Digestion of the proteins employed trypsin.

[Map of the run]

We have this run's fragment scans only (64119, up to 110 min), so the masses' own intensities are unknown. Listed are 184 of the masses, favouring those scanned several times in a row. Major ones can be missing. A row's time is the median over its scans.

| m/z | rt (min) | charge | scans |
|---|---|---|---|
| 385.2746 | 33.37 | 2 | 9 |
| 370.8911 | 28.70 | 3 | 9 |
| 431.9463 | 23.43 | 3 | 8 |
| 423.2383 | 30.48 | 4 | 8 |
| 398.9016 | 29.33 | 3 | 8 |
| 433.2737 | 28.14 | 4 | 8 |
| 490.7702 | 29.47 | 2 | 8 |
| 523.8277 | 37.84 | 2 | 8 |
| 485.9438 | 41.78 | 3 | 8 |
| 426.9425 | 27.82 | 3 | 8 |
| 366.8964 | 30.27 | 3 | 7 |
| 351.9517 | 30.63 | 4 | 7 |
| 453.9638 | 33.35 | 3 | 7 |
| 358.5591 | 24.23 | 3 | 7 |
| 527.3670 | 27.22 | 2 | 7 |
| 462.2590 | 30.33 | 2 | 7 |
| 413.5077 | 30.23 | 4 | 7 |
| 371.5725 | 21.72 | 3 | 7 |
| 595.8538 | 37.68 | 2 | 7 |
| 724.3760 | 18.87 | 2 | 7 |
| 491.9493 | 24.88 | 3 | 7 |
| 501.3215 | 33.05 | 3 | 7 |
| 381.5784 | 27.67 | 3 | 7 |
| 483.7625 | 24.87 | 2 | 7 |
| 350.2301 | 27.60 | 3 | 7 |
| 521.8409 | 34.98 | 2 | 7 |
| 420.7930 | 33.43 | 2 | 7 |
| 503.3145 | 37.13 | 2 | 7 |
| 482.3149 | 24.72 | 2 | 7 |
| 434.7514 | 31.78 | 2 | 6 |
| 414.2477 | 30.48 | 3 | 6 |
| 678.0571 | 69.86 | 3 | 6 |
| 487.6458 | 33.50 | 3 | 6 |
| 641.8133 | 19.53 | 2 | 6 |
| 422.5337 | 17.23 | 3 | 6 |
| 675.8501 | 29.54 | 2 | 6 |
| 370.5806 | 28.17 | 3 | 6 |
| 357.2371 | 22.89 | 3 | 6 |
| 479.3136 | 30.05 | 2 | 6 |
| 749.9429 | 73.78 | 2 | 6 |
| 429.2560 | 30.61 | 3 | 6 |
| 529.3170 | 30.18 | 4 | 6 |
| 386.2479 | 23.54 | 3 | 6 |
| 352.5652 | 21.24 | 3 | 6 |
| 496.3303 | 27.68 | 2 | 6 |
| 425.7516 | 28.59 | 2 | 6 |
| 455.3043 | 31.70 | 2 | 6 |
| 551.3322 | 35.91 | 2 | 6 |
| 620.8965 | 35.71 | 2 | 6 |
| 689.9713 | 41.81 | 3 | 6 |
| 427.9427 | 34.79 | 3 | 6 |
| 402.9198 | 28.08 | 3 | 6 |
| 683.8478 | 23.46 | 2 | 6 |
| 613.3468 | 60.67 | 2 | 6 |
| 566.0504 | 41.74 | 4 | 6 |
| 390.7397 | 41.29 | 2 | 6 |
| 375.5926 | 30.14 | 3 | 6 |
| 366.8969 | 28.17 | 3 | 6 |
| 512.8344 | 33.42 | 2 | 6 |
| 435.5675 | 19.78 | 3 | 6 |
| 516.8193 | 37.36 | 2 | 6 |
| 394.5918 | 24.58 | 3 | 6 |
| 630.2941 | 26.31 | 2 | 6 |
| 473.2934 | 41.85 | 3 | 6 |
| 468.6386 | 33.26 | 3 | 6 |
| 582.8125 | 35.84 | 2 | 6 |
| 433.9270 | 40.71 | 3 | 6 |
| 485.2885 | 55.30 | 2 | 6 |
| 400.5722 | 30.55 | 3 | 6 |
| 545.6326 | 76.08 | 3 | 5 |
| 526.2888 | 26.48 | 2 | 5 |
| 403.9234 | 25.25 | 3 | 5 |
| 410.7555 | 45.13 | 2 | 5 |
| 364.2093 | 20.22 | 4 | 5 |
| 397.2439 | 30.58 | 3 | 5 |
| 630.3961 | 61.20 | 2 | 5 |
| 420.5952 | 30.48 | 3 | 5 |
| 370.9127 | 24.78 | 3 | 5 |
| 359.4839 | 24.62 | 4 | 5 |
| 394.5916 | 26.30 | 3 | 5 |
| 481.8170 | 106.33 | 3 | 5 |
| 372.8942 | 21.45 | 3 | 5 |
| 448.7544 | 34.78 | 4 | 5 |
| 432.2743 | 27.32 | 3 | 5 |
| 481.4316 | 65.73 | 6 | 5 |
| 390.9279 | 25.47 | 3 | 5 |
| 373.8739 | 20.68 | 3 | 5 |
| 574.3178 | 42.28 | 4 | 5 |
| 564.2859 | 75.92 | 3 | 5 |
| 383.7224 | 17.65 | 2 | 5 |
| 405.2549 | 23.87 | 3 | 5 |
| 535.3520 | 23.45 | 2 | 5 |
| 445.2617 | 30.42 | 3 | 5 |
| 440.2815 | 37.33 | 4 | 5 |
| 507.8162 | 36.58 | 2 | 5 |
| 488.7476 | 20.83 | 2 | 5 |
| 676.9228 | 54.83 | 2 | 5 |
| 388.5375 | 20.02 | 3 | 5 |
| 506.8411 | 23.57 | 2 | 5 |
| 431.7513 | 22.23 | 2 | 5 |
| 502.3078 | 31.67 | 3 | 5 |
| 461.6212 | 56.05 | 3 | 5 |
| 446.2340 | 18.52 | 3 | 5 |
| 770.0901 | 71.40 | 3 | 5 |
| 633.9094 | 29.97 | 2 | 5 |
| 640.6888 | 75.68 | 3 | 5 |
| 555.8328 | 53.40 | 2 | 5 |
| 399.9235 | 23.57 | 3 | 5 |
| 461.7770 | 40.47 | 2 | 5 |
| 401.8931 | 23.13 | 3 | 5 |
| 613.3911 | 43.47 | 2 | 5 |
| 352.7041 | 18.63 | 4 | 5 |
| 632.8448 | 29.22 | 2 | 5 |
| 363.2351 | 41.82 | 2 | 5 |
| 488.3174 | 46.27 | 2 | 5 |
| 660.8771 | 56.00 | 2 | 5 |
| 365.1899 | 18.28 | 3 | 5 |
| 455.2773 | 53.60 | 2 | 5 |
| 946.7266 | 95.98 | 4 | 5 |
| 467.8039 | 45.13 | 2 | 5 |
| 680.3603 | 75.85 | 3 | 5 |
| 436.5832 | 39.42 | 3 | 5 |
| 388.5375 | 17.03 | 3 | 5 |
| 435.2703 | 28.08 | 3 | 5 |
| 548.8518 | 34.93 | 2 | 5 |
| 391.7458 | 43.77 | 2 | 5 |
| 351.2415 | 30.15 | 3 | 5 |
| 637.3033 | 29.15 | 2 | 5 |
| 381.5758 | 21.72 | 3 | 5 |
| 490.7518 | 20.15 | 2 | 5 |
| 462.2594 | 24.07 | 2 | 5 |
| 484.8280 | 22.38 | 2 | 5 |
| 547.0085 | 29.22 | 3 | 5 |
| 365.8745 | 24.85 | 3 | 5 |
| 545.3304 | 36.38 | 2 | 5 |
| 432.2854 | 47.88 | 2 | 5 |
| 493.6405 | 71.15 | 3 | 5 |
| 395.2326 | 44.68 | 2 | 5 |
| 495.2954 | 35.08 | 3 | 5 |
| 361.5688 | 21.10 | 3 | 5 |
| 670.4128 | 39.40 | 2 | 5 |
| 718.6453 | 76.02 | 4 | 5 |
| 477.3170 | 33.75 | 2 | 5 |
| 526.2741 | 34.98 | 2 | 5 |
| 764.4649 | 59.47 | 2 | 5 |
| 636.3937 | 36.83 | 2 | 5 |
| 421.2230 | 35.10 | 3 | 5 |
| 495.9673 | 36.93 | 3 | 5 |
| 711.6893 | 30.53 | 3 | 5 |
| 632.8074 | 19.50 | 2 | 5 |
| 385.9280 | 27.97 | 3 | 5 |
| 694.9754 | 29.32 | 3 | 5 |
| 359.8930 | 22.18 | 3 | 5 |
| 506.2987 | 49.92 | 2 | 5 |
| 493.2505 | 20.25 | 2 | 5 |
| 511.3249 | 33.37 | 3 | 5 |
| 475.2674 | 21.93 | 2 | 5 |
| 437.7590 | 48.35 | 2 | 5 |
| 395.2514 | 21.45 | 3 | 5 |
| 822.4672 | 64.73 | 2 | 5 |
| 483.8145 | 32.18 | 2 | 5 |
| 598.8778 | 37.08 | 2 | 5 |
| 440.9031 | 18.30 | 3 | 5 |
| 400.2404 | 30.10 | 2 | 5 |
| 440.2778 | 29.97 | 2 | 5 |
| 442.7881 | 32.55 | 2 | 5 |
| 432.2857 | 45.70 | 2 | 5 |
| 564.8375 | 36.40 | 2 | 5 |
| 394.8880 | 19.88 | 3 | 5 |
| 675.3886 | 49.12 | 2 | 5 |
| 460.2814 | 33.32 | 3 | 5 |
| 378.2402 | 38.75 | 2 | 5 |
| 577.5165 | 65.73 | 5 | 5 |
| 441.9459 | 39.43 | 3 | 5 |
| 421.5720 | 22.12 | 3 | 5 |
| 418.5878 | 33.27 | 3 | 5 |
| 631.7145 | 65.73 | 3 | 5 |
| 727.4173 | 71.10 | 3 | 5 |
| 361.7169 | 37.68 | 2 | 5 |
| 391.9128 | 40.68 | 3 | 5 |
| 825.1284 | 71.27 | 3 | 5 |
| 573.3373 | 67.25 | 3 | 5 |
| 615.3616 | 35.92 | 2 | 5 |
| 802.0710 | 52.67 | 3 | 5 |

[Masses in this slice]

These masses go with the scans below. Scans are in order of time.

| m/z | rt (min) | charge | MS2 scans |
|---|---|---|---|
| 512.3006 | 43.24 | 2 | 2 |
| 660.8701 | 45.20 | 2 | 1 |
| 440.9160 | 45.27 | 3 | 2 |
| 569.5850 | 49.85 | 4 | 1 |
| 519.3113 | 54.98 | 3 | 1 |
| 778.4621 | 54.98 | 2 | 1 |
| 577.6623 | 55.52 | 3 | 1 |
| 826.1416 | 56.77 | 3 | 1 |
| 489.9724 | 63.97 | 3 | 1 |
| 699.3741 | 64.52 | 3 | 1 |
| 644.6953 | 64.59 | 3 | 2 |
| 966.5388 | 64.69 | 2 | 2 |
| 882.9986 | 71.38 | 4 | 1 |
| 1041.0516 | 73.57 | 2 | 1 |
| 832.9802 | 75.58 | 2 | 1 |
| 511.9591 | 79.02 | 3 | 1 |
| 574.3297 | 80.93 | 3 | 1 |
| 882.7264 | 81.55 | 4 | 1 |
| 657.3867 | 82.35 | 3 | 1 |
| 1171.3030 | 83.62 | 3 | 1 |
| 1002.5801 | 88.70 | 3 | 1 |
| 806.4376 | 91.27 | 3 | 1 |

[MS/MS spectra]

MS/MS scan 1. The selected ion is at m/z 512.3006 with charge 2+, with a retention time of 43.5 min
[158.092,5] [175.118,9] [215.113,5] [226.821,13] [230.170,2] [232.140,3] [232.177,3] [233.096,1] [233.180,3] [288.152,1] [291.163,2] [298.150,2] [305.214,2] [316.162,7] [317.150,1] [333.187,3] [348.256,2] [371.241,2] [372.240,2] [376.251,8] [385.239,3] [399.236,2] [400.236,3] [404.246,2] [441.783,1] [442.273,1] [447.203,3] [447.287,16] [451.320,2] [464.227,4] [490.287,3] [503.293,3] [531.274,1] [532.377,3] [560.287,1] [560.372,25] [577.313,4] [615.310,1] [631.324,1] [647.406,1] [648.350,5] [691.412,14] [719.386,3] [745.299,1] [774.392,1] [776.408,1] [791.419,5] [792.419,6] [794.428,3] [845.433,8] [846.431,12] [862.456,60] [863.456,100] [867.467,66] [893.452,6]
Matched peaks: 175.12 (y1 +R) | 232.14 (y2 +G) | 333.19 (y3 +T) | 464.23 (y4 +M) | 577.31 (y5 +I) | 648.35 (y6 +A) | 376.25 (b1 +(tmtpro)-A) | 447.29 (b2 +A) | 560.37 (b3 +I) | 691.41 (b4 +M) | 158.09 (y1-NH3) | 215.11 (y2-NH3) | 316.16 (y3-NH3) | 447.20 (y4-NH3) | 560.29 (y5-NH3) | 631.32 (y6-NH3) | 348.26 (a1) | 532.38 (a3) | 503.29 (parent-H2O(2+)) | 305.21 (intact tag)
Assignment: (tmtpro)-AAIMTGR - 0.99

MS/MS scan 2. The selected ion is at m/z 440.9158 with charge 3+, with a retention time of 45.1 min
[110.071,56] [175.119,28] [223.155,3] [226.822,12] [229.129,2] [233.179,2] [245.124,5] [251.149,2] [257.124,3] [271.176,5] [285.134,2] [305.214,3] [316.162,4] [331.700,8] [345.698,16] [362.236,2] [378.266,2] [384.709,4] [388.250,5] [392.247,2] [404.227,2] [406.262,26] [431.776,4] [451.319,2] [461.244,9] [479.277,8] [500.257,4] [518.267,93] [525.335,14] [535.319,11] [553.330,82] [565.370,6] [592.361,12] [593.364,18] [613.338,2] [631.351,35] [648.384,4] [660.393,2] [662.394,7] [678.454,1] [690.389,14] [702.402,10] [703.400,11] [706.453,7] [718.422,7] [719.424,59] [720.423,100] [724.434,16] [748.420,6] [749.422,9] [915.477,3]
Matched peaks: 175.12 (y1 +R) | 404.23 (y4 +AAS) | 461.24 (y5 +G) | 518.27 (y6 +G) | 631.35 (y7 +L) | 384.71 (y8(2+) +H) | 915.48 (y9 +F) | 406.26 (b1 +(tmtpro)-T) | 553.33 (b2 +F) | 690.39 (b3 +H) | 345.70 (b3(2+)) | 245.12 (y2-NH3) | 316.16 (y3-NH3) | 500.26 (y6-H2O) | 613.34 (y7-H2O) | 535.32 (b2-H2O) | 378.27 (a1) | 525.34 (a2) | 662.39 (a3) | 223.16 (int. HL-CO) | 251.15 (int. HL) | 257.12 (int. GGAA) | 285.13 (int. FH) | 110.07 (immonium H) | 305.21 (intact tag)
Assignment: (tmtpro)-TFHLGGAASR - 0.50; or (tmtpro)-TFHIGGAASR - 0.50

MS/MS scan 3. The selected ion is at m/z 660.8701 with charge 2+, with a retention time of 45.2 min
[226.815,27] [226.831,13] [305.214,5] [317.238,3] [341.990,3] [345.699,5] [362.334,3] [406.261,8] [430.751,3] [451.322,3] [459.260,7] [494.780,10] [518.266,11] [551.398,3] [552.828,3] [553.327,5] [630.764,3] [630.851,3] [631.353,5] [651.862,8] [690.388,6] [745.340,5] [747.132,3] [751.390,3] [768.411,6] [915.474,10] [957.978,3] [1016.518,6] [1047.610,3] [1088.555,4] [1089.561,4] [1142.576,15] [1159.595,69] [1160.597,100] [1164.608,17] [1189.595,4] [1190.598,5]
Matched peaks: 518.27 (y6) | 631.35 (y7 +L) | 768.41 (y8 +H) | 915.47 (y9 +F) | 406.26 (b1 +(tmtpro)-T) | 553.33 (b2 +F) | 690.39 (b3 +H) | 430.75 (b5(2+) +LG) | 459.26 (b6(2+) +G) | 494.78 (b7(2+) +A) | 751.39 (y8-NH3) | 651.86 (parent-H2O(2+)) | 305.21 (intact tag)
Assignment: (tmtpro)-TFHLGGAASR - 0.50; or (tmtpro)-TFHIGGAASR - 0.50

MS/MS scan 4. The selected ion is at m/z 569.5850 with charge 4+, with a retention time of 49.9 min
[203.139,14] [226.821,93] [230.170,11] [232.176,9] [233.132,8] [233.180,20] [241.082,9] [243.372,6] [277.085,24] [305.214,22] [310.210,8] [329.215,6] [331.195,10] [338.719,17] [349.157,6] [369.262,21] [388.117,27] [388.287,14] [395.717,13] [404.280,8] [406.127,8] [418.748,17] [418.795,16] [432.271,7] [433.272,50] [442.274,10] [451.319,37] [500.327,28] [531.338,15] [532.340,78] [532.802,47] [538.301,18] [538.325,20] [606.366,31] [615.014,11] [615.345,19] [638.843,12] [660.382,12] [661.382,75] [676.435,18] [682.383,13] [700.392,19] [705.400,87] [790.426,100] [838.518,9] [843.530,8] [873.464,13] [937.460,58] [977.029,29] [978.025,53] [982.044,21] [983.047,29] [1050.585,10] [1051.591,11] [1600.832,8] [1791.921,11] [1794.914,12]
Matched peaks: 451.32 (y1 +K(tmtpro)) | 418.75 (y4(2+) +RDN) | 532.80 (y6(2+) +ID) | 638.84 (y8(2+) +PD) | 369.26 (b1(2+) +(tmtpro)-K(tmtpro)) | 418.80 (b2(2+) +V) | 500.33 (b3(2+) +Y) | 606.37 (b5(2+) +PD) | 305.21 (intact tag)
Assignment: (tmtpro)-K(tmtpro)VYPDIDRDNK(tmtpro) - 0.99

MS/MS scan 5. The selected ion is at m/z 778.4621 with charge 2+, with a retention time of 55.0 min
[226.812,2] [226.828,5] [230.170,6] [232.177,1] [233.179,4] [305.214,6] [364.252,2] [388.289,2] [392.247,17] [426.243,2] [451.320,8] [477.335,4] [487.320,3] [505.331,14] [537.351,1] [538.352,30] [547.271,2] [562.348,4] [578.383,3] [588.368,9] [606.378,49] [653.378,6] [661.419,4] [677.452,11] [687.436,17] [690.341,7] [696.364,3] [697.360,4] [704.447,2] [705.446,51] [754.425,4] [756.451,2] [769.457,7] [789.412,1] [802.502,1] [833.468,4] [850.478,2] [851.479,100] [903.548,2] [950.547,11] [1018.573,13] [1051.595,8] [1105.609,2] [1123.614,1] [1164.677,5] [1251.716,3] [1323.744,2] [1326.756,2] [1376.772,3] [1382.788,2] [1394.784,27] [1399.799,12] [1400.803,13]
Matched peaks: 451.32 (y1 +K(tmtpro)) | 538.35 (y2 +S) | 653.38 (y3 +D) | 754.43 (y4 +T) | 851.48 (y5 +P) | 426.24 (y5(2+)) | 950.55 (y6 +V) | 1051.60 (y7 +T) | 1164.68 (y8 +L) | 392.25 (b1 +(tmtpro)-S) | 505.33 (b2 +L) | 606.38 (b3 +T) | 705.45 (b4 +V) | 802.50 (b5 +P) | 903.55 (b6 +T) | 1018.57 (b7 +D) | 1105.61 (b8 +S) | 833.47 (y5-H2O) | 487.32 (b2-H2O) | 588.37 (b3-H2O) | 687.44 (b4-H2O) | 364.25 (a1) | 477.34 (a2) | 578.38 (a3) | 677.45 (a4) | 769.46 (parent-H2O(2+)) | 305.21 (intact tag)
Assignment: (tmtpro)-SLTVPTDSK(tmtpro) - 0.99

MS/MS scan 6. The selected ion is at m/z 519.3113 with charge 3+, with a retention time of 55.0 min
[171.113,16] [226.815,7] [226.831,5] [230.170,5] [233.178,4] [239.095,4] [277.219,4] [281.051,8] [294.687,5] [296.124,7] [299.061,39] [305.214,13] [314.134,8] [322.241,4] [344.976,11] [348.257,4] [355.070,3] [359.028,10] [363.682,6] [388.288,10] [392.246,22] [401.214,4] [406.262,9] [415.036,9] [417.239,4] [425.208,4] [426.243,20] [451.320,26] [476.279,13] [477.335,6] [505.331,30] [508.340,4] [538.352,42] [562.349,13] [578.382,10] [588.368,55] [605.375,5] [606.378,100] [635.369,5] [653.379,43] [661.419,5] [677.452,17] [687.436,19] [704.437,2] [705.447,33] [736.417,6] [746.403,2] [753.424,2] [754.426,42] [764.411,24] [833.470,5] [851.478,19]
The same neutral mass as scan 5, at another charge and at about the same time. Recurring here: scan 5's b3, b4, y1, y2, y3, y4, y5 and y5(2+).
Matched peaks: 451.32 (y1 +K(tmtpro)) | 538.35 (y2 +S) | 653.38 (y3 +D) | 754.43 (y4 +T) | 851.48 (y5 +P) | 426.24 (y5(2+)) | 392.25 (b1 +(tmtpro)-S) | 505.33 (b2 +L) | 606.38 (b3 +T) | 705.45 (b4 +V) | 635.37 (y3-H2O) | 736.42 (y4-H2O) | 833.47 (y5-H2O) | 417.24 (y5-H2O(2+)) | 588.37 (b3-H2O) | 687.44 (b4-H2O) | 477.34 (a2) | 578.38 (a3) | 677.45 (a4) | 296.12 (int. PTD-H2O) | 314.13 (int. PTD) | 305.21 (intact tag)
Assignment: (tmtpro)-SLTVPTDSK(tmtpro) - 0.99

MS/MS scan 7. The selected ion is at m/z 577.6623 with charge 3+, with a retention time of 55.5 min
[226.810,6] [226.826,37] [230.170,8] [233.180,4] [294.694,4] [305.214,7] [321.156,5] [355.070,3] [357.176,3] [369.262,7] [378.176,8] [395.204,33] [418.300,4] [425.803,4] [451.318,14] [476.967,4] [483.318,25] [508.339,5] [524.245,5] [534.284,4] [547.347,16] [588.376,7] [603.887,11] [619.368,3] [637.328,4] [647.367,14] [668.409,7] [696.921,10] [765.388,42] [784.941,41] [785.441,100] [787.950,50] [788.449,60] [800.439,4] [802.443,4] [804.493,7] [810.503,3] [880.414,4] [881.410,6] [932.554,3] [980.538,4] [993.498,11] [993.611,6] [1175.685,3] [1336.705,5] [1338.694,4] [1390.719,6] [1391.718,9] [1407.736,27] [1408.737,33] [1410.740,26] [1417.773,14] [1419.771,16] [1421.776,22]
Matched peaks: 451.32 (y1 +K(tmtpro)) | 588.38 (y2 +H) | 294.69 (y2(2+)) | 534.28 (b3 +(tmtpro)-DGG) | 647.37 (b4 +L) | 980.54 (b7 +VYA) | 305.21 (intact tag)
Assignment: (tmtpro)-DGGLVYAYHK(tmtpro) - 0.90

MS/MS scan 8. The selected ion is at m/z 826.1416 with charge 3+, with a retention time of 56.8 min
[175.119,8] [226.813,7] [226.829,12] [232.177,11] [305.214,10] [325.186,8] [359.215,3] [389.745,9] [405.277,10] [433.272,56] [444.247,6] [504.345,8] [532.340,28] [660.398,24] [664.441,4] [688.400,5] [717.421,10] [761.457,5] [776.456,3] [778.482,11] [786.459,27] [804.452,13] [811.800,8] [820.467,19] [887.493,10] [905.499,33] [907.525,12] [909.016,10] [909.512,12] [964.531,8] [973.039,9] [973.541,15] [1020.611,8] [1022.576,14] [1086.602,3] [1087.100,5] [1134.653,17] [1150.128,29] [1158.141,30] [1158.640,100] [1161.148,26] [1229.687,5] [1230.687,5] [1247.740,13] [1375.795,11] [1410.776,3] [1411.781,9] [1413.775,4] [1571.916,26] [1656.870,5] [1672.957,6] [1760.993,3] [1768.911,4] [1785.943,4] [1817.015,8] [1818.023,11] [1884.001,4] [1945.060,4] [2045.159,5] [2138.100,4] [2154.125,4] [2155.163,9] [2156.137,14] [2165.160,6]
Matched peaks: 175.12 (y1 +R) | 664.44 (y3 +GK(tmtpro)) | 778.48 (y4 +N) | 389.75 (y4(2+)) | 907.53 (y5 +E) | 1020.61 (y6 +L) | 1134.65 (y7 +N) | 1247.74 (y8 +L) | 1375.80 (y9 +Q) | 688.40 (y9(2+)) | 1571.92 (y11 +PV) | 786.46 (y11(2+)) | 1672.96 (y12 +T) | 1817.02 (y14 +GS) | 909.02 (y14(2+)) | 1945.06 (y15 +Q) | 973.04 (y15(2+)) | 1022.58 (y16(2+) +V) | 433.27 (b1 +(tmtpro)-Q) | 532.34 (b2 +V) | 660.40 (b3 +Q) | 717.42 (b4 +G) | 804.45 (b5 +S) | 905.50 (b6 +T) | 1229.69 (b9 +PVQ) | 761.46 (y4-NH3) | 964.53 (y15-NH3(2+)) | 887.49 (b6-H2O) | 405.28 (a1) | 504.35 (a2) | 776.46 (a5) | 820.47 (parent-NH3(3+)) | 325.19 (int. PVQ) | 305.21 (intact tag) | 909.51 (y14(2+) isotope) | 973.54 (y15(2+) isotope) | 1230.69 (b9 isotope) | 1818.02 (y14 isotope)
Assignment: (tmtpro)-QVQGSTPVQLNLENGK(tmtpro)R - 0.99

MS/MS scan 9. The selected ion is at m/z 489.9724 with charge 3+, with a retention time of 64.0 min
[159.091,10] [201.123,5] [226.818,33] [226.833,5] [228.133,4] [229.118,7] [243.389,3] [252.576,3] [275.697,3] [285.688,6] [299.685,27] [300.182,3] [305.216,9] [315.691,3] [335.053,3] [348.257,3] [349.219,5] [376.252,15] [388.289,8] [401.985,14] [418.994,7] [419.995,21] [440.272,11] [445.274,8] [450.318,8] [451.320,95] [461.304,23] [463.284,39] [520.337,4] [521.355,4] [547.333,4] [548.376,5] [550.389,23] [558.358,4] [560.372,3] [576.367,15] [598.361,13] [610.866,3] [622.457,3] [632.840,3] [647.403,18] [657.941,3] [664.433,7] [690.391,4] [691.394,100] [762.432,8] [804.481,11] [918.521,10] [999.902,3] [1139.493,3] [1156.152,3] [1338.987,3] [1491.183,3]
Matched peaks: 451.32 (y1 +K(tmtpro)) | 550.39 (y2 +V) | 275.70 (y2(2+)) | 664.43 (y3 +N) | 376.25 (b1 +(tmtpro)-A) | 463.28 (b2 +S) | 576.37 (b3 +I) | 691.39 (b4 +D) | 804.48 (b5 +L) | 918.52 (b6 +N) | 647.40 (y3-NH3) | 445.27 (b2-H2O) | 558.36 (b3-H2O) | 348.26 (a1) | 548.38 (a3) | 201.12 (int. SI) | 228.13 (int. LN) | 229.12 (int. ID) | 305.22 (intact tag)
Assignment: (tmtpro)-ASIDLNVK(tmtpro) - 0.99

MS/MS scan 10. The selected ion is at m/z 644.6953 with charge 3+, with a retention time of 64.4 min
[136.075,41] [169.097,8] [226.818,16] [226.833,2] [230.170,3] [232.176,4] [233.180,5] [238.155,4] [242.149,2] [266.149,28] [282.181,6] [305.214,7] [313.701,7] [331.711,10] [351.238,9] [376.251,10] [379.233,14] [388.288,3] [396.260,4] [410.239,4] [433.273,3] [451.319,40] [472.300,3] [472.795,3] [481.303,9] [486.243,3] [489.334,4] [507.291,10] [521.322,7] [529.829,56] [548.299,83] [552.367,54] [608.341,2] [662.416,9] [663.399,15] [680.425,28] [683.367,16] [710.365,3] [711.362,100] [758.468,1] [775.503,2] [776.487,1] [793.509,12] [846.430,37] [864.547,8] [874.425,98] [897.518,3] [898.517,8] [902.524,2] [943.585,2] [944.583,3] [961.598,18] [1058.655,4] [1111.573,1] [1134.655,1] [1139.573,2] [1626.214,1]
Matched peaks: 451.32 (y1 +K(tmtpro)) | 552.37 (y2 +T) | 680.43 (y3 +Q) | 793.51 (y4 +L) | 864.55 (y5 +A) | 961.60 (y6 +P) | 481.30 (y6(2+)) | 1058.66 (y7 +P) | 529.83 (y7(2+)) | 376.25 (b1 +(tmtpro)-A) | 433.27 (b2 +G) | 548.30 (b3 +D) | 711.36 (b4 +Y) | 874.43 (b5 +Y) | 1139.57 (b8 +PPA) | 662.42 (y3-H2O) | 663.40 (y3-NH3) | 331.71 (y3-H2O(2+)) | 775.50 (y4-H2O) | 776.49 (y4-NH3) | 943.59 (y6-H2O) | 472.30 (y6-H2O(2+)) | 472.80 (y6-NH3(2+)) | 683.37 (a4) | 846.43 (a5) | 1111.57 (a8) | 169.10 (int. PA) | 242.15 (int. LQ) | 266.15 (int. PPA) | 282.18 (int. PAL) | 379.23 (int. PPAL) | 410.24 (int. PALQ) | 507.29 (int. PPALQ) | 608.34 (int. PPALQT) | 136.08 (immonium Y) | 305.21 (intact tag)
Assignment: (tmtpro)-AGDYYPPALQTK(tmtpro) - 0.99

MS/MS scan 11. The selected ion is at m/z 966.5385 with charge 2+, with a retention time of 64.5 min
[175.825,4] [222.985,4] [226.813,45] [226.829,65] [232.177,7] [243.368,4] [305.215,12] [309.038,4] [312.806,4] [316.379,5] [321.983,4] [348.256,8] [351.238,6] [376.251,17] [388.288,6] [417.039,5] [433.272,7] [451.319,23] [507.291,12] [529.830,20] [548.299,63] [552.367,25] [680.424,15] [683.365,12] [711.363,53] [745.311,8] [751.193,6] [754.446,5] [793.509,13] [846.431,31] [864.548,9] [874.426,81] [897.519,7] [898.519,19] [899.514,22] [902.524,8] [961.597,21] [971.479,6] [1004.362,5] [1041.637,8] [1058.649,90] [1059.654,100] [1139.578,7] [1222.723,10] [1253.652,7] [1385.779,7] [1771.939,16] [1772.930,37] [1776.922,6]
Same neutral mass as scan 10, in a different charge state and at about the same time. Shared peaks include that scan's y1, y2, y3, y4, y5, y6, y7 and y7(2+).
Matched peaks: 451.32 (y1 +K(tmtpro)) | 552.37 (y2 +T) | 680.42 (y3 +Q) | 793.51 (y4 +L) | 864.55 (y5 +A) | 961.60 (y6 +P) | 1058.65 (y7 +P) | 529.83 (y7(2+)) | 376.25 (b1 +(tmtpro)-A) | 433.27 (b2 +G) | 548.30 (b3 +D) | 711.36 (b4 +Y) | 874.43 (b5 +Y) | 971.48 (b6 +P) | 348.26 (a1) | 683.37 (a4) | 846.43 (a5) | 507.29 (int. PPALQ) | 305.22 (intact tag) | 1059.65 (y7 isotope)
Assignment: (tmtpro)-AGDYYPPALQTK(tmtpro) - 0.99

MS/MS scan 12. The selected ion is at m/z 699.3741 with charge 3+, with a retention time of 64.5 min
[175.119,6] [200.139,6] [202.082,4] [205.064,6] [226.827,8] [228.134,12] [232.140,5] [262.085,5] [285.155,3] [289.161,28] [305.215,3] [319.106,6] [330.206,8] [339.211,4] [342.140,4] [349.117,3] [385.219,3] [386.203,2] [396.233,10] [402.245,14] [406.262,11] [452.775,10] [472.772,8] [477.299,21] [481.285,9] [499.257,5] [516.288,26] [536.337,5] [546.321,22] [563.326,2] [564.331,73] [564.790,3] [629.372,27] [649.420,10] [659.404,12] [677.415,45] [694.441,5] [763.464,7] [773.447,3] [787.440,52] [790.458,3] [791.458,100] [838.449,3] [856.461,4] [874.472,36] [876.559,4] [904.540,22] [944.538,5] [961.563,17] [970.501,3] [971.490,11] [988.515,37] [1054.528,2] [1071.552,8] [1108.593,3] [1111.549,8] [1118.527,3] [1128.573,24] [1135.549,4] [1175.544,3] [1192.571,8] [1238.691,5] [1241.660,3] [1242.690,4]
Matched peaks: 175.12 (y1 +R) | 232.14 (y2 +G) | 289.16 (y3 +G) | 402.25 (y4 +I) | 516.29 (y5 +N) | 629.37 (y6 +L) | 787.44 (y8 +SA) | 874.47 (y9 +S) | 988.52 (y10 +N) | 1135.55 (y11 +M(ox)) | 1192.57 (y12 +G) | 406.26 (b1 +(tmtpro)-T) | 477.30 (b2 +A) | 564.33 (b3 +S) | 677.42 (b4 +I) | 791.46 (b5 +N) | 904.54 (b6 +L) | 961.56 (b7 +G) | 1108.59 (b8 +M(ox)) | 385.22 (y4-NH3) | 499.26 (y5-NH3) | 856.46 (y9-H2O) | 970.50 (y10-H2O) | 971.49 (y10-NH3) | 1071.55 (y11-CH4SO) | 1118.53 (y11-NH3) | 1128.57 (y12-CH4SO) | 1175.54 (y12-NH3) | 1241.66 (y13-CH4SO) | 546.32 (b3-H2O) | 659.40 (b4-H2O) | 773.45 (b5-H2O) | 944.54 (b7-NH3) | 536.34 (a3) | 649.42 (a4) | 763.46 (a5) | 200.14 (int. IN-CO) | 202.08 (int. NS) | 205.06 (int. GM(ox)) | 228.13 (int. IN) | 262.09 (int. M(ox)N) | 285.16 (int. NLG) | 319.11 (int. GM(ox)N) | 349.12 (int. M(ox)NS) | 386.20 (int. ASIN) | 305.22 (intact tag)
Assignment: (tmtpro)-TASINLGM(ox)NSSALNIGGR - 0.99

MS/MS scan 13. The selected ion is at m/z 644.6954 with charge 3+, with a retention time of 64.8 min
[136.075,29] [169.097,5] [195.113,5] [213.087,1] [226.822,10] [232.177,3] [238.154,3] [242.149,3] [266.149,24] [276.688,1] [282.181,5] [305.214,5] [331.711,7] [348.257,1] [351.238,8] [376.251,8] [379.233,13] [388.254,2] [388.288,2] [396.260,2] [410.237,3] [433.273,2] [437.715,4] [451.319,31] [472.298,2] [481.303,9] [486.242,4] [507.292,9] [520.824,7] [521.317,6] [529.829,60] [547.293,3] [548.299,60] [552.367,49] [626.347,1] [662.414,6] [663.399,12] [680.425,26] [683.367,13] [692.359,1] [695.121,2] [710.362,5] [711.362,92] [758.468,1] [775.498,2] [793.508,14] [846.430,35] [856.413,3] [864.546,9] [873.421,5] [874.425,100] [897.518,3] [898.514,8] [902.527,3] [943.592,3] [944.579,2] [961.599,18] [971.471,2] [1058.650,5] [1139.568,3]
Same precursor as scan 10 and at about the same time. Shared peaks include that scan's y2, y3, y4, y5, y6, y6(2+), y7 and y7(2+).
Matched peaks: 451.32 (y1 +K(tmtpro)) | 552.37 (y2 +T) | 276.69 (y2(2+)) | 680.43 (y3 +Q) | 793.51 (y4 +L) | 864.55 (y5 +A) | 961.60 (y6 +P) | 481.30 (y6(2+)) | 1058.65 (y7 +P) | 529.83 (y7(2+)) | 376.25 (b1 +(tmtpro)-A) | 433.27 (b2 +G) | 548.30 (b3 +D) | 711.36 (b4 +Y) | 874.43 (b5 +Y) | 971.47 (b6 +P) | 1139.57 (b8 +PA) | 662.41 (y3-H2O) | 663.40 (y3-NH3) | 331.71 (y3-H2O(2+)) | 775.50 (y4-H2O) | 388.25 (y4-H2O(2+)) | 943.59 (y6-H2O) | 944.58 (y6-NH3) | 472.30 (y6-H2O(2+)) | 520.82 (y7-H2O(2+)) | 521.32 (y7-NH3(2+)) | 856.41 (b5-H2O) | 348.26 (a1) | 683.37 (a4) | 846.43 (a5) | 169.10 (int. PA) | 195.11 (int. PP) | 242.15 (int. LQ) | 266.15 (int. PPA) | 282.18 (int. PAL) | 379.23 (int. PPAL) | 410.24 (int. PALQ) | 507.29 (int. PPALQ) | 136.08 (immonium Y) | 305.21 (intact tag)
Assignment: (tmtpro)-AGDYYPPALQTK(tmtpro) - 0.99

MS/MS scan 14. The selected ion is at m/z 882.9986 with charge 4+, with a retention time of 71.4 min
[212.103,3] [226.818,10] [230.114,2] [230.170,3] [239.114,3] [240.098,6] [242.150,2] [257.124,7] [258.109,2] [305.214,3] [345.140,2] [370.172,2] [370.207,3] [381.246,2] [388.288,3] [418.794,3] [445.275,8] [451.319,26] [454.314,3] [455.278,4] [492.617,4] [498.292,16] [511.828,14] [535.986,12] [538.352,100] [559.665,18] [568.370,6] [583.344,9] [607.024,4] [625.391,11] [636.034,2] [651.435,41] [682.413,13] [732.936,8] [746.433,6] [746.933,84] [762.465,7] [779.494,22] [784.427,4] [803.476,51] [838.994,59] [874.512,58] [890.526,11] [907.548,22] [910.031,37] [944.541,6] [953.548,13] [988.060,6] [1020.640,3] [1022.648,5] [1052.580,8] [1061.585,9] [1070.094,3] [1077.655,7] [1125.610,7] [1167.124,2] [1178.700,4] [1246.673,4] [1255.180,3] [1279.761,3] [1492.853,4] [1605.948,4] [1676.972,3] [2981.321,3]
Matched peaks: 451.32 (y1 +K(tmtpro)) | 538.35 (y2 +S) | 651.44 (y3 +I) | 779.49 (y4 +Q) | 907.55 (y5 +Q) | 1020.64 (y6 +I) | 1077.66 (y7 +G) | 1178.70 (y8 +T) | 1279.76 (y9 +T) | 418.79 (b2(2+) +(tmtpro)-K(tmtpro)V) | 454.31 (b3(2+) +A) | 1022.65 (b4 +D) | 511.83 (b4(2+)) | 568.37 (b5(2+) +L) | 625.39 (b6(2+) +N) | 682.41 (b7(2+) +N) | 1492.85 (b8 +E) | 746.93 (b8(2+)) | 1605.95 (b9 +I) | 803.48 (b9(2+)) | 1676.97 (b10 +A) | 838.99 (b10(2+)) | 874.51 (b11(2+) +A) | 910.03 (b12(2+) +A) | 953.55 (b13(2+) +S) | 1061.59 (b15(2+) +SE) | 1125.61 (b16(2+) +Q) | 1255.18 (b19(2+) +TTG) | 762.47 (y4-NH3) | 381.25 (y4-H2O(2+)) | 890.53 (y5-NH3) | 445.28 (y5-H2O(2+)) | 944.54 (b13-H2O(2+)) | 988.06 (b14-H2O(2+)) | 1052.58 (b15-H2O(2+)) | 1167.12 (b17-H2O(2+)) | 212.10 (int. QT-H2O) | 230.11 (int. QT) | 240.10 (int. EQ-H2O) | 242.15 (int. IQ) | 257.12 (int. QQ) | 258.11 (int. EQ) | 345.14 (int. SEQ) | 370.21 (int. IQQ) | 305.21 (intact tag)
Assignment: (tmtpro)-K(tmtpro)VADLNNEIAAASSEQTTGIQQISK(tmtpro) - 0.99

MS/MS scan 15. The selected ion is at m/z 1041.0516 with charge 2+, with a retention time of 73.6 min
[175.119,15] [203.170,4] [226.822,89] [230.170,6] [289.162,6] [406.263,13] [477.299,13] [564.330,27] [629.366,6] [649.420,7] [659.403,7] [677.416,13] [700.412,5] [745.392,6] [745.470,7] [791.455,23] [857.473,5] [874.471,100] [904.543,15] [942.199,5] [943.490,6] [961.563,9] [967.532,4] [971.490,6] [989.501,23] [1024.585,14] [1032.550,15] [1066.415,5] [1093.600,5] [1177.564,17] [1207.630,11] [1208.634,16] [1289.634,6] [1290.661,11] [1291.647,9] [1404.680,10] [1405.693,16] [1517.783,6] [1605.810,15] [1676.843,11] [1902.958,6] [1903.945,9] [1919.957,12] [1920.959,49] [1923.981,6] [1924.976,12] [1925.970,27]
Relative to scan 12, the neutral mass is about 15.01 Da lighter. Shared peaks include that scan's b4, b5, b6, b7, y1, y3, y6 and y9. Shifted by that mass: scan 12's y12 to 1177.56.
Matched peaks: 175.12 (y1 +R) | 289.16 (y3 +GG) | 629.37 (y6 +LNI) | 700.41 (y7 +A) | 874.47 (y9 +SS) | 989.50 (y10 +N(deam)) | 1177.56 (y12 +GM) | 1404.68 (y14 +NL) | 1517.78 (y15 +I) | 406.26 (b1 +(tmtpro)-T) | 477.30 (b2 +A) | 564.33 (b3 +S) | 677.42 (b4 +I) | 791.46 (b5 +N) | 904.54 (b6 +L) | 961.56 (b7 +G) | 1207.63 (b9 +MN(deam)) | 971.49 (y10-H2O) | 659.40 (b4-H2O) | 649.42 (a4) | 1208.63 (b9 isotope) | 1405.69 (y14 isotope)
Assignment: (tmtpro)-TASINLGMN(deam)SSALNIGGR - 0.99

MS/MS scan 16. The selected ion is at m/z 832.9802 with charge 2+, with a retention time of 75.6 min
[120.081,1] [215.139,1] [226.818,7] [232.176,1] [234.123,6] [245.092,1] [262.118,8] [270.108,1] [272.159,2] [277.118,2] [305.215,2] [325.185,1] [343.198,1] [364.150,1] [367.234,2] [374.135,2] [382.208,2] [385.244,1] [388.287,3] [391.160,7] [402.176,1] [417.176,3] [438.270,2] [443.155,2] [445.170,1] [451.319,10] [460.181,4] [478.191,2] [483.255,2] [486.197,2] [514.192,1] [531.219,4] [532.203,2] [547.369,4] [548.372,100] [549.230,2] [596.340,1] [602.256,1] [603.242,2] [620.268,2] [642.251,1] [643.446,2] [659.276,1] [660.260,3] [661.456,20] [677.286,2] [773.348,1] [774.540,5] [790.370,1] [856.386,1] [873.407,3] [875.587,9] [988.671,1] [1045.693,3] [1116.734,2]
Matched peaks: 451.32 (y1 +K(tmtpro)) | 548.37 (y2 +P) | 661.46 (y3 +I) | 774.54 (y4 +I) | 875.59 (y5 +T) | 988.67 (y6 +L) | 1045.69 (y7 +G) | 1116.73 (y8 +A) | 262.12 (b2 +NF) | 391.16 (b3 +E) | 478.19 (b4 +S) | 549.23 (b5 +A) | 620.27 (b6 +A) | 677.29 (b7 +G) | 790.37 (b8 +L) | 643.45 (y3-H2O) | 245.09 (b2-NH3) | 374.14 (b3-NH3) | 460.18 (b4-H2O) | 531.22 (b5-H2O) | 532.20 (b5-NH3) | 602.26 (b6-H2O) | 603.24 (b6-NH3) | 659.28 (b7-H2O) | 660.26 (b7-NH3) | 773.35 (b8-NH3) | 873.41 (b9-H2O) | 234.12 (a2) | 215.14 (int. LT) | 272.16 (int. GLT) | 277.12 (int. FE) | 343.20 (int. AGLT) | 364.15 (int. FES) | 385.24 (int. GLTI) | 120.08 (immonium F) | 305.22 (intact tag)
Assignment: NFESAAGLTIIPK(tmtpro) - 0.99

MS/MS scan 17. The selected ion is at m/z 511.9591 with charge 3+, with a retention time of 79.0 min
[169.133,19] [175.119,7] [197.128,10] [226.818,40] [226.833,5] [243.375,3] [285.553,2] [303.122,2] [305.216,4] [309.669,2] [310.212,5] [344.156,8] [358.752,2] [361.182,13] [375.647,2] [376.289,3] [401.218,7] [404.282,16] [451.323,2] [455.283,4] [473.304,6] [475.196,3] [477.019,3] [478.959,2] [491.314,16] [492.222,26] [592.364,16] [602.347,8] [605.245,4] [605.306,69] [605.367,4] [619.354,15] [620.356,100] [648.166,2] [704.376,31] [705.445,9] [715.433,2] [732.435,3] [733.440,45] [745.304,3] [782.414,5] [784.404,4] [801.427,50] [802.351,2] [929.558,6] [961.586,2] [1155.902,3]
Matched peaks: 175.12 (y1 +R) | 361.18 (y3 +GE) | 492.22 (y4 +M) | 605.31 (y5 +L) | 704.38 (y6 +V) | 801.43 (y7 +P) | 401.22 (y7(2+)) | 404.28 (b1 +(tmtpro)-V) | 491.31 (b2 +S) | 620.36 (b3 +E) | 733.44 (b4 +L) | 929.56 (b6 +PV) | 344.16 (y3-NH3) | 475.20 (y4-NH3) | 784.40 (y7-NH3) | 473.30 (b2-H2O) | 602.35 (b3-H2O) | 715.43 (b4-H2O) | 376.29 (a1) | 592.36 (a3) | 705.45 (a4) | 169.13 (int. PV-CO) | 197.13 (int. PV) | 310.21 (int. LPV) | 305.22 (intact tag)
Assignment: (tmtpro)-VSELPVLMGER - 0.99

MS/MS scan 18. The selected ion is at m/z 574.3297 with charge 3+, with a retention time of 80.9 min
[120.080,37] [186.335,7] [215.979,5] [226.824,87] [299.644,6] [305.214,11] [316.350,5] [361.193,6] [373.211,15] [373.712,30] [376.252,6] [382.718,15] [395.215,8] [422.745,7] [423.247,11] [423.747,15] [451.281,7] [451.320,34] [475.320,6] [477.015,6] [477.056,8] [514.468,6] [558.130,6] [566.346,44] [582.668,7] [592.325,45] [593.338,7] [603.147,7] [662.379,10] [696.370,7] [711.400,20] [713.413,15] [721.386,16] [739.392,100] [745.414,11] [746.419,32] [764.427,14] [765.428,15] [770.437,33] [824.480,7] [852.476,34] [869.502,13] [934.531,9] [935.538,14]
Matched peaks: 451.32 (y1 +K(tmtpro)) | 566.35 (y2 +D) | 713.41 (y3 +F) | 770.44 (y4 +G) | 869.50 (y5 +V) | 592.33 (b3 +(tmtpro)-DAT) | 739.39 (b4 +F) | 852.48 (b5 +I) | 721.39 (b4-H2O) | 711.40 (a4) | 824.48 (a5) | 120.08 (immonium F) | 305.21 (intact tag)
Assignment: (tmtpro)-DATFIVGFDK(tmtpro) - 0.99

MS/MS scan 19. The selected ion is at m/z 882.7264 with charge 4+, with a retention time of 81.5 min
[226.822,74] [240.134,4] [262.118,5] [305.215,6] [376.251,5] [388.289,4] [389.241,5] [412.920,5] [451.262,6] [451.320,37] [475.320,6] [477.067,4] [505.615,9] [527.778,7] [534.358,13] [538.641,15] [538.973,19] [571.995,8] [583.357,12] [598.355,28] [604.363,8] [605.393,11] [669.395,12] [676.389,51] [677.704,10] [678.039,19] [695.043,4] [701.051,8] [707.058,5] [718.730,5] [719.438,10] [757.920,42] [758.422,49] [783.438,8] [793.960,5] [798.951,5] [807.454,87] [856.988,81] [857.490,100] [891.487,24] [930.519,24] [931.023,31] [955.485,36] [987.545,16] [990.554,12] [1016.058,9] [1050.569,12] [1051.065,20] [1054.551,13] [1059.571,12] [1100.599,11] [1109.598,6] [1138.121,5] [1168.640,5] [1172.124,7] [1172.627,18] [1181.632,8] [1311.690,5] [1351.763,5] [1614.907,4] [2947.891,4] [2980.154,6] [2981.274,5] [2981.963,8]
Matched peaks: 451.32 (y1 +K(tmtpro)) | 598.36 (y2 +M(ox)) | 669.40 (y3 +A) | 783.44 (y4 +N) | 955.49 (y6 +GD) | 1054.55 (y7 +V) | 527.78 (y7(2+)) | 1311.69 (y10 +GSL) | 376.25 (b1 +(tmtpro)-A) | 475.32 (b2 +V) | 604.36 (b3 +E) | 583.36 (b5(2+) +EK(tmtpro)) | 1351.76 (b7 +AD) | 676.39 (b7(2+)) | 757.92 (b8(2+) +Y) | 807.45 (b9(2+) +V) | 856.99 (b10(2+) +V) | 930.52 (b11(2+) +F) | 987.55 (b12(2+) +N) | 1016.06 (b13(2+) +G) | 1059.57 (b14(2+) +S) | 534.36 (y2-CH4SO) | 605.39 (y3-CH4SO) | 719.44 (y4-CH4SO) | 891.49 (y6-CH4SO) | 990.55 (y7-CH4SO) | 1050.57 (b14-H2O(2+)) | 1051.07 (b14-NH3(2+)) | 1100.60 (b15-NH3(2+)) | 1172.12 (b17-H2O(2+)) | 1172.63 (b17-NH3(2+)) | 262.12 (int. FN) | 305.22 (intact tag) | 758.42 (b8(2+) isotope) | 857.49 (b10(2+) isotope) | 931.02 (b11(2+) isotope)
Assignment: (tmtpro)-AVEEK(tmtpro)ADYVVFNGSVGSLVGDNAM(ox)K(tmtpro) - 0.99

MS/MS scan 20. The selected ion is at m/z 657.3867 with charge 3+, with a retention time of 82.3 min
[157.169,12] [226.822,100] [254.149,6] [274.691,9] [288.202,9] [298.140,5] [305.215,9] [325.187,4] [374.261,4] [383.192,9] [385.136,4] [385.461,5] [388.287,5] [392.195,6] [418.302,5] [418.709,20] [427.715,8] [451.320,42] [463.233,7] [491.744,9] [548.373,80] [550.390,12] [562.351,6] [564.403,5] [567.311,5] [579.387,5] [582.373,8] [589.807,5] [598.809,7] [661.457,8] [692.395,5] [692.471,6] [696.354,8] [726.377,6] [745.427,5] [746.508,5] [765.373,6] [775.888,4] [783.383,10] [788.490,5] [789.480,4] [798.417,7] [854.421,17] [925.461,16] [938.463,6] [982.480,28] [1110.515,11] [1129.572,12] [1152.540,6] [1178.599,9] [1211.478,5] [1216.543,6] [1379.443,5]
Compared with scan 16, this peptide measures about 305.19 Da heavier. Shared peaks include scan 16's y1, y2 and y3. Moved by the same mass: that scan's b2 to 567.31, b3 to 696.35, b4 to 783.38, b5 to 854.42, b6 to 925.46.
Matched peaks: 451.32 (y1 +K(tmtpro)) | 548.37 (y2 +P) | 274.69 (y2(2+)) | 661.46 (y3 +I) | 567.31 (b2 +(tmtpro)-N(deam)F) | 696.35 (b3 +E) | 783.38 (b4 +S) | 854.42 (b5 +A) | 925.46 (b6 +A) | 982.48 (b7 +G) | 765.37 (b4-H2O) | 1178.60 (b9-H2O) | 305.22 (intact tag)
Assignment: (tmtpro)-N(deam)FESAAGLTIIPK(tmtpro) - 0.98

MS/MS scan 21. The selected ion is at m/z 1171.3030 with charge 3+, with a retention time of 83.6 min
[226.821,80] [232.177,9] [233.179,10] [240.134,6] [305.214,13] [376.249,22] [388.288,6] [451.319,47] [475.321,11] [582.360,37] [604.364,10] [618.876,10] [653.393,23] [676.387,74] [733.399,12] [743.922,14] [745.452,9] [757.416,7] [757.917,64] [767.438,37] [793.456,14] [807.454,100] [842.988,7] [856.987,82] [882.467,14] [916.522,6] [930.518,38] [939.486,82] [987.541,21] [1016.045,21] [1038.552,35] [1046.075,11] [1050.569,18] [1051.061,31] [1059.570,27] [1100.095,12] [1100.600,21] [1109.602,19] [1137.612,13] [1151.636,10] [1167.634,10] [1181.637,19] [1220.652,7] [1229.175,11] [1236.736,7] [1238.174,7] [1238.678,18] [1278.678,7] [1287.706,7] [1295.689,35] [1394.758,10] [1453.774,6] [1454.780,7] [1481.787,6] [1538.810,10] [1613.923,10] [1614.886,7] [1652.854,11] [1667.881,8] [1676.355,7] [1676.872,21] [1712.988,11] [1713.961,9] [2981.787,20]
Against scan 19, the neutral mass is about 15.99 Da lighter. The peaks in common include scan 19's b8(2+), b9(2+), b10(2+), b11(2+), b12(2+), b13(2+), b14(2+) and y1. Moved by the same mass: scan 19's y2 to 582.36, y3 to 653.39, y4 to 767.44, y6 to 939.49, y7 to 1038.55.
Matched peaks: 451.32 (y1 +K(tmtpro)) | 582.36 (y2 +M) | 653.39 (y3 +A) | 767.44 (y4 +N) | 882.47 (y5 +D) | 939.49 (y6 +G) | 1038.55 (y7 +V) | 1151.64 (y8 +L) | 1238.68 (y9 +S) | 1295.69 (y10 +G) | 1394.76 (y11 +V) | 1481.79 (y12 +S) | 1538.81 (y13 +G) | 1652.85 (y14 +N) | 1454.78 (y22(2+)) | 376.25 (b1 +(tmtpro)-A) | 475.32 (b2 +V) | 604.36 (b3 +E) | 733.40 (b4 +E) | 1236.74 (b6 +K(tmtpro)A) | 618.88 (b6(2+)) | 676.39 (b7(2+) +D) | 757.92 (b8(2+) +Y) | 807.45 (b9(2+) +V) | 856.99 (b10(2+) +V) | 930.52 (b11(2+) +F) | 987.54 (b12(2+) +N) | 1016.05 (b13(2+) +G) | 1059.57 (b14(2+) +S) | 1137.61 (b16(2+) +VG) | 1220.65 (y9-H2O) | 1278.68 (y10-NH3) | 1050.57 (b14-H2O(2+)) | 1051.06 (b14-NH3(2+)) | 1100.10 (b15-H2O(2+)) | 1100.60 (b15-NH3(2+)) | 305.21 (intact tag)
Assignment: (tmtpro)-AVEEK(tmtpro)ADYVVFNGSVGSLVGDNAMK(tmtpro) - 0.99

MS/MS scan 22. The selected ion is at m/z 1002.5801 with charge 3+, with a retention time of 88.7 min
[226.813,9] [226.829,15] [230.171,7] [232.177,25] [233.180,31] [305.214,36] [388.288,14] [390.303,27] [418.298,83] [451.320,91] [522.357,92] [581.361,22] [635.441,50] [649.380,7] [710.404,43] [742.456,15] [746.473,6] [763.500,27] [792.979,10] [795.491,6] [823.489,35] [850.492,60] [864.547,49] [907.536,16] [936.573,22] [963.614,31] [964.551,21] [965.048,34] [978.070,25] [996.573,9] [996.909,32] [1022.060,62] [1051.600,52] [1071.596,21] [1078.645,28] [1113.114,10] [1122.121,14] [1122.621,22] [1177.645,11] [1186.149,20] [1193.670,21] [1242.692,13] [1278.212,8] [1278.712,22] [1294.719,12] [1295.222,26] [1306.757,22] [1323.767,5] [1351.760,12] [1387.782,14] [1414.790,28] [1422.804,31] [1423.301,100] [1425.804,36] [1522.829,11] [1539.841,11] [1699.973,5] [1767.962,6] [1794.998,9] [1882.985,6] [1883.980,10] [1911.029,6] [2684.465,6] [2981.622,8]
Matched peaks: 451.32 (y1 +K(tmtpro)) | 522.36 (y2 +A) | 635.44 (y3 +L) | 763.50 (y4 +Q) | 864.55 (y5 +T) | 963.61 (y6 +V) | 1078.65 (y7 +D) | 1193.67 (y8 +D) | 1306.76 (y9 +I) | 1522.83 (y11 +TD) | 978.07 (y12(2+) +K(tmtpro)) | 1294.72 (y17(2+)) | 418.30 (b1 +(tmtpro)-I) | 581.36 (b2 +Y) | 710.40 (b3 +E) | 823.49 (b4 +L) | 936.57 (b5 +L) | 1051.60 (b6 +D) | 742.46 (b7(2+) +K(tmtpro)) | 792.98 (b8(2+) +T) | 1699.97 (b9 +D) | 850.49 (b9(2+)) | 964.55 (b11(2+) +ID) | 1022.06 (b12(2+) +D) | 1071.60 (b13(2+) +V) | 1122.12 (b14(2+) +T) | 1186.15 (b15(2+) +Q) | 1242.69 (b16(2+) +L) | 1278.21 (b17(2+) +A) | 746.47 (y4-NH3) | 1113.11 (b14-H2O(2+)) | 1177.65 (b15-NH3(2+)) | 390.30 (a1) | 795.49 (a4) | 996.57 (parent-H2O(3+)) | 996.91 (parent-NH3(3+)) | 649.38 (int. DK(tmtpro)T) | 305.21 (intact tag) | 965.05 (b11(2+) isotope) | 1122.62 (b14(2+) isotope) | 1278.71 (b17(2+) isotope) | 1295.22 (y17(2+) isotope)
Assignment: (tmtpro)-IYELLDK(tmtpro)TDIDDVTQLAK(tmtpro) - 0.99

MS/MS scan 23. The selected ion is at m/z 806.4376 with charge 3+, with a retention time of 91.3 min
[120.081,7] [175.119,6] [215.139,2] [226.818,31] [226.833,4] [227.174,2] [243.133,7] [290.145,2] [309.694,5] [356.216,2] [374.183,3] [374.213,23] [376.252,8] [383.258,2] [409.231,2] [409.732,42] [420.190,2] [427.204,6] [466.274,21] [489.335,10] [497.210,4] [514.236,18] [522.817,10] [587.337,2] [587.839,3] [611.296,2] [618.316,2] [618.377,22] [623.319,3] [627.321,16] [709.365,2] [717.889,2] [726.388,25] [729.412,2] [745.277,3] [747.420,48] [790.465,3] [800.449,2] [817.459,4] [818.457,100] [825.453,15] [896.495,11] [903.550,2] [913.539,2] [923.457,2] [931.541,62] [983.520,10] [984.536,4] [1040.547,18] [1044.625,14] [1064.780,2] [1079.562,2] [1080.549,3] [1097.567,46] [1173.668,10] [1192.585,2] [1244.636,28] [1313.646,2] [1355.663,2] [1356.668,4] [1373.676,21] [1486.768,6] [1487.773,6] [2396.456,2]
Matched peaks: 175.12 (y1 +R) | 290.15 (y2 +D) | 427.20 (y3 +H) | 514.24 (y4 +S) | 627.32 (y5 +I) | 726.39 (y6 +V) | 825.45 (y7 +V) | 896.50 (y8 +A) | 983.52 (y9 +S) | 1040.55 (y10 +G) | 1097.57 (y11 +G) | 1244.64 (y12 +F) | 1373.68 (y13 +E) | 1486.77 (y14 +L) | 376.25 (b1 +(tmtpro)-A) | 489.34 (b2 +L) | 618.38 (b3 +E) | 747.42 (b4 +E) | 818.46 (b5 +A) | 931.54 (b6 +L) | 1044.63 (b7 +L) | 1173.67 (b8 +E) | 497.21 (y4-NH3) | 709.37 (y6-NH3) | 1079.56 (y11-H2O) | 1080.55 (y11-NH3) | 1355.66 (y13-H2O) | 729.41 (b4-H2O) | 913.54 (b6-H2O) | 790.47 (a5) | 903.55 (a6) | 215.14 (int. LE-CO) | 227.17 (int. LL) | 243.13 (int. LE) | 356.22 (int. LLE) | 120.08 (immonium F) | 1487.77 (y14 isotope)
Assignment: (tmtpro)-ALEEALLEFGGSAVVISHDR - 0.99

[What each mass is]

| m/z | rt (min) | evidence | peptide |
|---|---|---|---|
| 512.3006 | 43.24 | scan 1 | (tmtpro)-AAIMTGR |
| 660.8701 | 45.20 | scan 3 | (tmtpro)-TFHLGGAASR (I or L uncertain) |
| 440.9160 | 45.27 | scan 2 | (tmtpro)-TFHLGGAASR (I or L uncertain) |
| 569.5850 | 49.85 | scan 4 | (tmtpro)-K(tmtpro)VYPDIDRDNK(tmtpro) |
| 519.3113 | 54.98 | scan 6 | (tmtpro)-SLTVPTDSK(tmtpro) |
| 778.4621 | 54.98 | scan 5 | (tmtpro)-SLTVPTDSK(tmtpro) |
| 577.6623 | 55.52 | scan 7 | (tmtpro)-DGGLVYAYHK(tmtpro) |
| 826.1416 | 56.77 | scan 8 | (tmtpro)-QVQGSTPVQLNLENGK(tmtpro)R |
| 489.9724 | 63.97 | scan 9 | (tmtpro)-ASIDLNVK(tmtpro) |
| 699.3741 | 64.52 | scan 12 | (tmtpro)-TASINLGM(ox)NSSALNIGGR |
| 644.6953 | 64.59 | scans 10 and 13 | (tmtpro)-AGDYYPPALQTK(tmtpro) |
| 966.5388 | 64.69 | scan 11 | (tmtpro)-AGDYYPPALQTK(tmtpro) |
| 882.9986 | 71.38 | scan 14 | (tmtpro)-K(tmtpro)VADLNNEIAAASSEQTTGIQQISK(tmtpro) |
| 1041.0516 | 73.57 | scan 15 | (tmtpro)-TASINLGMN(deam)SSALNIGGR |
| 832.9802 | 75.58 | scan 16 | NFESAAGLTIIPK(tmtpro) |
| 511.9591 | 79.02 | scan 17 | (tmtpro)-VSELPVLMGER |
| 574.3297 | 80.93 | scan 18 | (tmtpro)-DATFIVGFDK(tmtpro) |
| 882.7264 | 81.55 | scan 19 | (tmtpro)-AVEEK(tmtpro)ADYVVFNGSVGSLVGDNAM(ox)K(tmtpro) |
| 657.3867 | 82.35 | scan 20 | (tmtpro)-N(deam)FESAAGLTIIPK(tmtpro) |
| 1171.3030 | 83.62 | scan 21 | (tmtpro)-AVEEK(tmtpro)ADYVVFNGSVGSLVGDNAMK(tmtpro) |
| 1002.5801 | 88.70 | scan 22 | (tmtpro)-IYELLDK(tmtpro)TDIDDVTQLAK(tmtpro) |
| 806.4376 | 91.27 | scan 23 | (tmtpro)-ALEEALLEFGGSAVVISHDR |